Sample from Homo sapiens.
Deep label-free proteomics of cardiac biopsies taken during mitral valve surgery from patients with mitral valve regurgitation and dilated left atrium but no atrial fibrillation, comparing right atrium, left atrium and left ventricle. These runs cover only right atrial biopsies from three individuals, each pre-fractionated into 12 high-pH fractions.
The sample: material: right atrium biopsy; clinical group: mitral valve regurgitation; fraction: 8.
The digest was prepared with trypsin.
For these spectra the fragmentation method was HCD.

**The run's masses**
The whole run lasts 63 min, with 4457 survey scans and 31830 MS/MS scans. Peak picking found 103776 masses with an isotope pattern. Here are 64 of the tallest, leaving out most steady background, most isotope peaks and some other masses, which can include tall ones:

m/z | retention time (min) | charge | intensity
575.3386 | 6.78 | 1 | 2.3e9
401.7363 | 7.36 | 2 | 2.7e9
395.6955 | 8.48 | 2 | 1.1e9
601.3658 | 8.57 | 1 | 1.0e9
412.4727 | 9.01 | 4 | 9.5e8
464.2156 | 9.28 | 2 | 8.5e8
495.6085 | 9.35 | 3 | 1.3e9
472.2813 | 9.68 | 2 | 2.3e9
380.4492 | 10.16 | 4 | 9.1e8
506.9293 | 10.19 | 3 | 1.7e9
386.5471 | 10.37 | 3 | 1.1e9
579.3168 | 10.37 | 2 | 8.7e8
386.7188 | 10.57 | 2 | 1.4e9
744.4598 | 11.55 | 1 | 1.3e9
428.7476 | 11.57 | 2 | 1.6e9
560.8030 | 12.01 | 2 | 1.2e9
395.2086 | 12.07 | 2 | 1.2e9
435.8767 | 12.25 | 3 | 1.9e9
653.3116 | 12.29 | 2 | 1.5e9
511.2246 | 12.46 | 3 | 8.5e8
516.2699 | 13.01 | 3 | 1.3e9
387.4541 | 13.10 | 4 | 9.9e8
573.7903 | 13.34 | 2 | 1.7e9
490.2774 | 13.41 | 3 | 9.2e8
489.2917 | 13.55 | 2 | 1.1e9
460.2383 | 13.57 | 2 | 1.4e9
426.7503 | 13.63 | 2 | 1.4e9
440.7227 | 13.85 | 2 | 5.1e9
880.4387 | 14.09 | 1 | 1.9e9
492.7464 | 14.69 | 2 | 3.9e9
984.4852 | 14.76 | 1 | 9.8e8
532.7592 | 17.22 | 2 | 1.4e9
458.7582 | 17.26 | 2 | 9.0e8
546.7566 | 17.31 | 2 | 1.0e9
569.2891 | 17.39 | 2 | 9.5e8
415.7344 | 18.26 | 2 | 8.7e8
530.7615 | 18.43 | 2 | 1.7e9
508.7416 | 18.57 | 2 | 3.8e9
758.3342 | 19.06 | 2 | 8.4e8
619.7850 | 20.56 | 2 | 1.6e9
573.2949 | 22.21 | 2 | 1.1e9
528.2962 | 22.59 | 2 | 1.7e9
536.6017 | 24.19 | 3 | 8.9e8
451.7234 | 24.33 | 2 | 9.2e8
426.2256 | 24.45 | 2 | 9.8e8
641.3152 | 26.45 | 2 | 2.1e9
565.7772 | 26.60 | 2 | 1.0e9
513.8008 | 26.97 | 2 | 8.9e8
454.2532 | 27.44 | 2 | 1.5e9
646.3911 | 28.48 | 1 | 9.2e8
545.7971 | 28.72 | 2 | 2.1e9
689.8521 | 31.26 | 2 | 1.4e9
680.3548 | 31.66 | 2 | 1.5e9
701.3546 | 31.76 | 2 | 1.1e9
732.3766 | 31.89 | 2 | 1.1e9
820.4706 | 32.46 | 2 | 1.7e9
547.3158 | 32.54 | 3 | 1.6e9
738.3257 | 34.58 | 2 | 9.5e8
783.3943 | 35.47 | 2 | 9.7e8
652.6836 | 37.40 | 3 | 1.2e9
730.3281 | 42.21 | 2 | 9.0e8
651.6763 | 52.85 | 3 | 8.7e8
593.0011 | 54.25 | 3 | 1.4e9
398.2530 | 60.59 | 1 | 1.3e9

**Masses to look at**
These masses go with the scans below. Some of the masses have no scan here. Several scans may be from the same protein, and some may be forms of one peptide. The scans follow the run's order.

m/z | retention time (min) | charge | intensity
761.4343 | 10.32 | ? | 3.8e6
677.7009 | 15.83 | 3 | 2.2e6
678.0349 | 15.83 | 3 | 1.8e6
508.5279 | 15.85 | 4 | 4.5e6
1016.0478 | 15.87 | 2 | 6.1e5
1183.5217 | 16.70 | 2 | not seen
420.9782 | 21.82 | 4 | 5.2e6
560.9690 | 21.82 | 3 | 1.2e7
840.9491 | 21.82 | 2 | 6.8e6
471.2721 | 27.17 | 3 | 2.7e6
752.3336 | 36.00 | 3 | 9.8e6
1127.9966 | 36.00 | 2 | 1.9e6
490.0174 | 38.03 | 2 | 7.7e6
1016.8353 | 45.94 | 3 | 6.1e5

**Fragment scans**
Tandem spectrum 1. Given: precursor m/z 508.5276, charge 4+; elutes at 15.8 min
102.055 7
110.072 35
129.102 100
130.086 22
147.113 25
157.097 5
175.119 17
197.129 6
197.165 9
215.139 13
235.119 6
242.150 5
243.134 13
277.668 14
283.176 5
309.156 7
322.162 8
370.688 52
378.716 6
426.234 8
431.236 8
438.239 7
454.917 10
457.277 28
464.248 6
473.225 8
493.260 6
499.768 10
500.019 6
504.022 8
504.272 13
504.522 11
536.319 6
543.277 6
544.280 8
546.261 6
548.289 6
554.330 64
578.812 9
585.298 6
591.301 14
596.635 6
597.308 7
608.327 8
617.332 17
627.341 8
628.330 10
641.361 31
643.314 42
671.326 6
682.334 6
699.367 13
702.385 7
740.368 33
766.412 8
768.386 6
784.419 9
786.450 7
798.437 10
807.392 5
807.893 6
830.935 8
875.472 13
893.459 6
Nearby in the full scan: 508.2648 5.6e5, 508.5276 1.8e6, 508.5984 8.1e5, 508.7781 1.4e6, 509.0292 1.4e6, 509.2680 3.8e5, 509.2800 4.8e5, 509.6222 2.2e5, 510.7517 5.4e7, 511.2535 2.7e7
Suggested sequence: KLEEGAAVKETPHSPPGGVK, probability 0.99
From: CapZ-interacting protein (RCSD1, Q6JBY9)
Fragment matches: {"147.113": "y1", "457.277": "y5", "554.330": "y6", "277.668": "y6(2+)", "641.361": "y7", "875.472": "y9", "438.239": "y9(2+)", "617.332": "y12(2+)", "702.385": "y14(2+)", "766.412": "y16(2+)", "830.935": "y17(2+)", "597.308": "y18(3+)", "628.330": "b6", "699.367": "b7", "798.437": "b8", "578.812": "b11(2+)", "627.341": "b12(2+)", "464.248": "b13(3+)", "493.260": "b14(3+)", "893.459": "b18(2+)", "129.102": "y1-H2O", "130.086": "y1-NH3", "544.280": "y11-H2O(2+)", "608.327": "y12-H2O(2+)", "682.334": "b7-NH3", "504.022": "prec-H2O(4+)", "504.272": "prec-NH3(4+)", "157.097": "internal GV", "215.139": "internal LE-CO", "235.119": "internal PH", "242.150": "internal AAV", "243.134": "internal LE", "309.156": "internal PPGG", "102.055": "Imm-E", "110.072": "Imm-H", "504.522": "prec-NH3(4+) M+1"}

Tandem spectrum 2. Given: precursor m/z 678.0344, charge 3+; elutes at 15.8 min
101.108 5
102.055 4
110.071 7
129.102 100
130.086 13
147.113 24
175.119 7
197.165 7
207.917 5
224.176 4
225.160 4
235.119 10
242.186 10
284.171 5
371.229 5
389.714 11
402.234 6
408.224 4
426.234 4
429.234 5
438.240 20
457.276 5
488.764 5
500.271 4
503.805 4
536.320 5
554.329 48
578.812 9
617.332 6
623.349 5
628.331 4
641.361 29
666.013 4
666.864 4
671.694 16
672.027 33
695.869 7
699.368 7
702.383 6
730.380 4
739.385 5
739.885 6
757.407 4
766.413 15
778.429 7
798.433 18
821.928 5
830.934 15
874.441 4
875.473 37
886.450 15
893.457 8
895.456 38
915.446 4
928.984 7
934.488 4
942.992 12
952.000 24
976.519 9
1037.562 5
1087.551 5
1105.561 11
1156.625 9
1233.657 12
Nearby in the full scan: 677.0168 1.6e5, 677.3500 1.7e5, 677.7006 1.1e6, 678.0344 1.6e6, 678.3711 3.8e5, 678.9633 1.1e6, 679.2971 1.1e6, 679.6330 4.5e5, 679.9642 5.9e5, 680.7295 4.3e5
Suggested sequence: KLEEGAAVKETPHSPPGGVK at M+1, probability 0.99
From: CapZ-interacting protein (RCSD1, Q6JBY9)
Fragment matches: {"147.113": "y1", "457.276": "y5", "554.329": "y6", "641.361": "y7", "389.714": "y8(2+)", "875.473": "y9", "438.240": "y9(2+)", "976.519": "y10", "488.764": "y10(2+)", "1105.561": "y11", "1233.657": "y12", "617.332": "y12(2+)", "666.864": "y13(2+)", "702.383": "y14(2+)", "766.413": "y16(2+)", "830.934": "y17(2+)", "895.456": "y18(2+)", "952.000": "y19(2+)", "242.186": "b2", "371.229": "b3", "500.271": "b4", "628.331": "b6", "699.368": "b7", "798.433": "b8", "1156.625": "b11", "578.812": "b11(2+)", "695.869": "b13(2+)", "739.385": "b14(2+)", "893.457": "b18(2+)", "942.992": "b19(2+)", "129.102": "y1-H2O", "130.086": "y1-NH3", "623.349": "y7-H2O", "429.234": "y9-H2O(2+)", "1087.551": "y11-H2O", "757.407": "y16-H2O(2+)", "821.928": "y17-H2O(2+)", "886.450": "y18-H2O(2+)", "224.176": "b2-H2O", "225.160": "b2-NH3", "1037.562": "b10-H2O", "730.380": "b14-H2O(2+)", "934.488": "b19-NH3(2+)", "101.108": "a1", "671.694": "prec-H2O(3+)", "672.027": "prec-NH3(3+)", "235.119": "internal PH", "408.224": "internal PPGGV", "102.055": "Imm-E", "110.071": "Imm-H", "739.885": "b14(2+) M+1"}

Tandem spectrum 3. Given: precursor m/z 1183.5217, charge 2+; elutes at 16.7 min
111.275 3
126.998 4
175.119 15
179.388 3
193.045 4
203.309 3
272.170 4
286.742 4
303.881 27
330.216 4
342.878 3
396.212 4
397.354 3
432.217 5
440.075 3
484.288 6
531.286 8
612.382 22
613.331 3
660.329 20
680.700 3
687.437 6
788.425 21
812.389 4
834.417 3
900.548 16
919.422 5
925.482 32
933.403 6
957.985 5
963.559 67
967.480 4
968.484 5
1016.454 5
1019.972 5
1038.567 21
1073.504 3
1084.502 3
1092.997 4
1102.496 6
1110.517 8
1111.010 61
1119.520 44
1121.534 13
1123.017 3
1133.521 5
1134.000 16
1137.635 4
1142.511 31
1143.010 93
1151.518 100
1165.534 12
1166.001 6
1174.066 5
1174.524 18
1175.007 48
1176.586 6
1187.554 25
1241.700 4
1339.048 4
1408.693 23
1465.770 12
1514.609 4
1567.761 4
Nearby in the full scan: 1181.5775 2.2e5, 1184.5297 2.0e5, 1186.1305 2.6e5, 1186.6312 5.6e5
Suggested sequence: QAATEC(cam)M(ox)C(cam)NM(ox)VLHKEVQER, probability 0.99
From: Protein unc-45 homolog B (UNC45B, Q8IWX7)
Fragment matches: {"175.119": "y1", "432.217": "y3", "531.286": "y4", "660.329": "y5", "788.425": "y6", "925.482": "y7", "1038.567": "y8", "1137.635": "y9", "933.403": "y14(2+)", "1514.609": "b13-CH4SO", "1151.518": "prec-CH4SO(2+)", "1174.524": "prec-H2O(2+)", "1175.007": "prec-NH3(2+)"}

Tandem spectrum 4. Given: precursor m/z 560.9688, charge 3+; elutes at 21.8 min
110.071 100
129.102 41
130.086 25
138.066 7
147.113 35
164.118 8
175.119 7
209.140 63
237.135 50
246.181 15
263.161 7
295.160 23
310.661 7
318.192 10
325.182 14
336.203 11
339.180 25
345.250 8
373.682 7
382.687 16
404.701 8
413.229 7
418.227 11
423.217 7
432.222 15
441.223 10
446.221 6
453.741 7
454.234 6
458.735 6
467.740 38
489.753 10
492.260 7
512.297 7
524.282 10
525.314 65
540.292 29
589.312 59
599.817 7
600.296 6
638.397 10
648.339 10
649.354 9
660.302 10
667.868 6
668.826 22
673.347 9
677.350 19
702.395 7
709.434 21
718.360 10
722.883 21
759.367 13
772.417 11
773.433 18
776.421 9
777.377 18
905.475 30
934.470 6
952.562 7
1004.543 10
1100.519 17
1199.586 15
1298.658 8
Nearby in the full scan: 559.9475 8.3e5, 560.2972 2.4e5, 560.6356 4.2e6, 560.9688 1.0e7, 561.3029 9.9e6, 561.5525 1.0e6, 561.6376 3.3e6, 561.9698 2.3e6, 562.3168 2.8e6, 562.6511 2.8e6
Suggested sequence: HVVFGHVKEGMDVVK, probability 0.99
From: Peptidyl-prolyl cis-trans isomerase F, mitochondrial (PPIF, P30405)
Fragment matches: {"147.113": "y1", "246.181": "y2", "345.250": "y3", "648.339": "y6", "777.377": "y7", "905.475": "y8", "1004.543": "y9", "599.817": "y11(2+)", "673.347": "y12(2+)", "722.883": "y13(2+)", "772.417": "y14(2+)", "237.135": "b2", "336.203": "b3", "540.292": "b5", "677.350": "b6", "339.180": "b6(2+)", "776.421": "b7", "668.826": "b12(2+)", "718.360": "b13(2+)", "129.102": "y1-H2O", "130.086": "y1-NH3", "759.367": "y7-H2O", "318.192": "b3-H2O", "209.140": "a2", "512.297": "a5", "649.354": "a6", "441.223": "internal VFGH", "110.071": "Imm-H"}

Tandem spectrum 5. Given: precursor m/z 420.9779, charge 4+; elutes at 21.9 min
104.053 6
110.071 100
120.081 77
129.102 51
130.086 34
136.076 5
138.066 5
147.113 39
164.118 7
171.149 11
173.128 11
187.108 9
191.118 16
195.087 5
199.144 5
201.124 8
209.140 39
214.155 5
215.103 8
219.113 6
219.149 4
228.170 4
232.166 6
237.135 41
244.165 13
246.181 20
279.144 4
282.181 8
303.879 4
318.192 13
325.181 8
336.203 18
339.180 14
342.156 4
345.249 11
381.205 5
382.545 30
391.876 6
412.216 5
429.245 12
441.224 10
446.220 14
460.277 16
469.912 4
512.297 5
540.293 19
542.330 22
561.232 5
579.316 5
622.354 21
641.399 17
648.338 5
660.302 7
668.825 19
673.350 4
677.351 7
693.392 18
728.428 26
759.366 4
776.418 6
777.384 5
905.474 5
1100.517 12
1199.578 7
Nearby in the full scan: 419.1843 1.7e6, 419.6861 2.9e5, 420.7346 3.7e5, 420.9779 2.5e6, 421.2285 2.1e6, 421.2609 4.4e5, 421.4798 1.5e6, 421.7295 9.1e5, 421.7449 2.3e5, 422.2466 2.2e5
The same neutral mass as scan 4, in a different charge state and at about the same time. The peaks in common include that scan's b12(2+), y1, y2, y3, y6, y7, y8 and y12(2+).
Suggested sequence: HVVFGHVKEGMDVVK, probability 0.99
From: Peptidyl-prolyl cis-trans isomerase F, mitochondrial (PPIF, P30405)
Fragment matches: {"147.113": "y1", "246.181": "y2", "345.249": "y3", "173.128": "y3(2+)", "460.277": "y4", "648.338": "y6", "777.384": "y7", "905.474": "y8", "381.205": "y10(3+)", "673.350": "y12(2+)", "237.135": "b2", "336.203": "b3", "540.293": "b5", "677.351": "b6", "339.180": "b6(2+)", "776.418": "b7", "668.825": "b12(2+)", "446.220": "b12(3+)", "129.102": "y1-H2O", "130.086": "y1-NH3", "228.170": "y2-H2O", "759.366": "y7-H2O", "318.192": "b3-H2O", "209.140": "a2", "512.297": "a5", "171.149": "internal VV-CO", "187.108": "internal DV-CO", "195.087": "internal GH", "199.144": "internal VV", "215.103": "internal DV", "342.156": "internal FGH", "441.224": "internal VFGH", "104.053": "Imm-M", "110.071": "Imm-H", "120.081": "Imm-F"}

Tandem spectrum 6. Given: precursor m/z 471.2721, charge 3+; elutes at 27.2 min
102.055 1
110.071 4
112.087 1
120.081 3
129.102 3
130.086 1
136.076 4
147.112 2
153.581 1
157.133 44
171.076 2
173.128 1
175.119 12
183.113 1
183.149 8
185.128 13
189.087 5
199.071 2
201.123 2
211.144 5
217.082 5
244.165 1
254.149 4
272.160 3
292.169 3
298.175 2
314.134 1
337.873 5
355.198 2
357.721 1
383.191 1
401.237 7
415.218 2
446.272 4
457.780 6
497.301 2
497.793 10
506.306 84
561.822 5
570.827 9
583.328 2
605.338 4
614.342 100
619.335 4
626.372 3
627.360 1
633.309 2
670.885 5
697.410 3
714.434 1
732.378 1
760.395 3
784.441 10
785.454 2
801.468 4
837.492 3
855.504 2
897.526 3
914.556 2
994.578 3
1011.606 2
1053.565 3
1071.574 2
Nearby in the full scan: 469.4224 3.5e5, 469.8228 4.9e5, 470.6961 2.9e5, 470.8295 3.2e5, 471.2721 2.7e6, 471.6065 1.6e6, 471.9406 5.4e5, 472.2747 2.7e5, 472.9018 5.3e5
Suggested sequence: ALSEPLSAAQLRR, probability 0.99
From: Cholinephosphotransferase 1 (CHPT1, Q8WUD6)
Fragment matches: {"175.119": "y1", "714.434": "y6", "357.721": "y6(2+)", "801.468": "y7", "401.237": "y7(2+)", "914.556": "y8", "457.780": "y8(2+)", "1011.606": "y9", "506.306": "y9(2+)", "570.827": "y10(2+)", "614.342": "y11(2+)", "670.885": "y12(2+)", "185.128": "b2", "272.160": "b3", "626.372": "y5-NH3", "697.410": "y6-NH3", "784.441": "y7-NH3", "897.526": "y8-NH3", "994.578": "y9-NH3", "497.301": "y9-H2O(2+)", "497.793": "y9-NH3(2+)", "561.822": "y10-H2O(2+)", "605.338": "y11-H2O(2+)", "254.149": "b3-H2O", "383.191": "b4-H2O", "157.133": "a2", "244.165": "a3", "173.128": "internal LS-CO", "183.113": "internal LS-H2O", "183.149": "internal PL-CO", "189.087": "internal SE-CO", "199.071": "internal SE-H2O", "201.123": "internal LS", "211.144": "internal PL", "217.082": "internal SE", "298.175": "internal PLS", "314.134": "internal SEP", "102.055": "Imm-E", "112.087": "Imm-R-NH3"}

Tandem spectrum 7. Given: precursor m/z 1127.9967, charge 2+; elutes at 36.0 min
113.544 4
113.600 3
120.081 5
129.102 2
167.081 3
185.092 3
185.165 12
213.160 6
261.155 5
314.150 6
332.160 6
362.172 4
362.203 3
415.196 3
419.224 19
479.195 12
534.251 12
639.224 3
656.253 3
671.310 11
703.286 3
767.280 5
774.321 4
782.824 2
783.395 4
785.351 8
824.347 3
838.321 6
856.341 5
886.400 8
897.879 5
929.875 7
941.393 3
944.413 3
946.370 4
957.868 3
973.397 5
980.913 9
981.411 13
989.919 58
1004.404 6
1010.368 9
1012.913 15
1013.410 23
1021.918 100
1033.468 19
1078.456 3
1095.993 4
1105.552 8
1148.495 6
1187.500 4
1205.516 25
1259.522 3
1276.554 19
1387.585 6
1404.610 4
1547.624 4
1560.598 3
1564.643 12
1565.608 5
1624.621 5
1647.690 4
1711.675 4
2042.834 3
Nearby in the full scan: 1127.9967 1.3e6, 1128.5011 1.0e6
Suggested sequence: VIPSFM(ox)C(cam)QAGDFTNHN(deam)GTGGK, probability 0.99
From: Peptidyl-prolyl cis-trans isomerase F, mitochondrial (PPIF, P30405)
Fragment matches: {"261.155": "y3", "362.203": "y4", "419.224": "y5", "534.251": "y6", "671.310": "y7", "785.351": "y8", "886.400": "y9", "1033.468": "y10", "1148.495": "y11", "1205.516": "y12", "1276.554": "y13", "1404.610": "y14", "1564.643": "y15", "782.824": "y15(2+)", "1711.675": "y16", "856.341": "y16(2+)", "929.875": "y17(2+)", "973.397": "y18(2+)", "2042.834": "y19", "1021.918": "y19(2+)", "1078.456": "y20(2+)", "213.160": "b2", "129.102": "y1-H2O", "1187.500": "y12-H2O", "1259.522": "y13-NH3", "1387.585": "y14-NH3", "1547.624": "y15-NH3", "824.347": "y16-CH4SO(2+)", "897.879": "y17-CH4SO(2+)", "941.393": "y18-CH4SO(2+)", "989.919": "y19-CH4SO(2+)", "1012.913": "y19-H2O(2+)", "1013.410": "y19-NH3(2+)", "185.165": "a2", "1095.993": "prec-CH4SO(2+)", "167.081": "internal PS-H2O", "185.092": "internal PS", "314.150": "internal PSF-H2O", "332.160": "internal PSF", "479.195": "internal PSFM(ox)", "639.224": "internal PSFM(ox)C(cam)", "767.280": "internal PSFM(ox)C(cam)Q", "120.081": "Imm-F"}

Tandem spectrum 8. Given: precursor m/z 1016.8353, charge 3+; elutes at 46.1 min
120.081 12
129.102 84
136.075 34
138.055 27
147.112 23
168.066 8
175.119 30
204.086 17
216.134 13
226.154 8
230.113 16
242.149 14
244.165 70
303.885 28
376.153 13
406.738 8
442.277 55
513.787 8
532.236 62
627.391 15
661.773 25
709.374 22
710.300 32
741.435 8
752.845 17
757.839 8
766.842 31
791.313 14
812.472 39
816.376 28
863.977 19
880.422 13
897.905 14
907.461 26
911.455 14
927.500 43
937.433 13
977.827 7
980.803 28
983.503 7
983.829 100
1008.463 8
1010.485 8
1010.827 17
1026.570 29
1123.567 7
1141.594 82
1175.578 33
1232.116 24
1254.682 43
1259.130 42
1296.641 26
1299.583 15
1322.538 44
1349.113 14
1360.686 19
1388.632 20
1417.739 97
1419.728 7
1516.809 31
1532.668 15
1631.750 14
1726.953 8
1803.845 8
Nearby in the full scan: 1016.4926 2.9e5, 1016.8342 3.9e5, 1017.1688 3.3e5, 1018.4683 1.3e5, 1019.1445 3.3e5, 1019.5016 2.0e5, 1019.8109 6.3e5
Suggested sequence: SKGSGDPSSSSSSGNPLVYLDVDANGKPLGR, probability 0.99
From: Peptidyl-prolyl cis-trans isomerase F, mitochondrial (PPIF, P30405)
Fragment matches: {"175.119": "y1", "442.277": "y4", "627.391": "y6", "741.435": "y7", "812.472": "y8", "406.738": "y8(2+)", "927.500": "y9", "1026.570": "y10", "513.787": "y10(2+)", "1141.594": "y11", "1254.682": "y12", "1417.739": "y13", "709.374": "y13(2+)", "1516.809": "y14", "1726.953": "y16", "863.977": "y16(2+)", "1123.567": "y22(2+)", "1259.130": "y25(2+)", "216.134": "b2", "532.236": "b6", "1322.538": "b15", "661.773": "b15(2+)", "710.300": "b16(2+)", "1532.668": "b17", "766.842": "b17(2+)", "1631.750": "b18", "816.376": "b18(2+)", "897.905": "b19(2+)", "757.839": "b17-H2O(2+)", "1010.827": "prec-H2O(3+)", "226.154": "internal KP", "136.075": "Imm-Y"}

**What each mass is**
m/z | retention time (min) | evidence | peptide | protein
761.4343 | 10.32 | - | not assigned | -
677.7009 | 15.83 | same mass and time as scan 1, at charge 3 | KLEEGAAVKETPHSPPGGVK | RCSD1
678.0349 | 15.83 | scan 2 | KLEEGAAVKETPHSPPGGVK at M+1 | RCSD1
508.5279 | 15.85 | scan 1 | KLEEGAAVKETPHSPPGGVK | RCSD1
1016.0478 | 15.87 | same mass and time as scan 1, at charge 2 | KLEEGAAVKETPHSPPGGVK | RCSD1
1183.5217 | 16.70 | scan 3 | QAATEC(cam)M(ox)C(cam)NM(ox)VLHKEVQER | UNC45B
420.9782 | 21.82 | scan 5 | HVVFGHVKEGMDVVK | PPIF
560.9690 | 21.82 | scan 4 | HVVFGHVKEGMDVVK | PPIF
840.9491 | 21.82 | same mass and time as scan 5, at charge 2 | HVVFGHVKEGMDVVK | PPIF
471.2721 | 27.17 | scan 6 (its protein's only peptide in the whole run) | ALSEPLSAAQLRR | CHPT1 (rests on one peptide)
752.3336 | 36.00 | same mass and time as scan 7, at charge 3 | VIPSFM(ox)C(cam)QAGDFTNHN(deam)GTGGK | PPIF
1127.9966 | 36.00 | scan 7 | VIPSFM(ox)C(cam)QAGDFTNHN(deam)GTGGK | PPIF
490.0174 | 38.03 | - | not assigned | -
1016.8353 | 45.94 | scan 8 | SKGSGDPSSSSSSGNPLVYLDVDANGKPLGR | PPIF

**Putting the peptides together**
- Scans 4, 5, 7 and 8: 3 peptides of Peptidyl-prolyl cis-trans isomerase F, mitochondrial (PPIF, P30405). These scans cover residues 31-61, 98-118 and 168-182 of its 207 residues.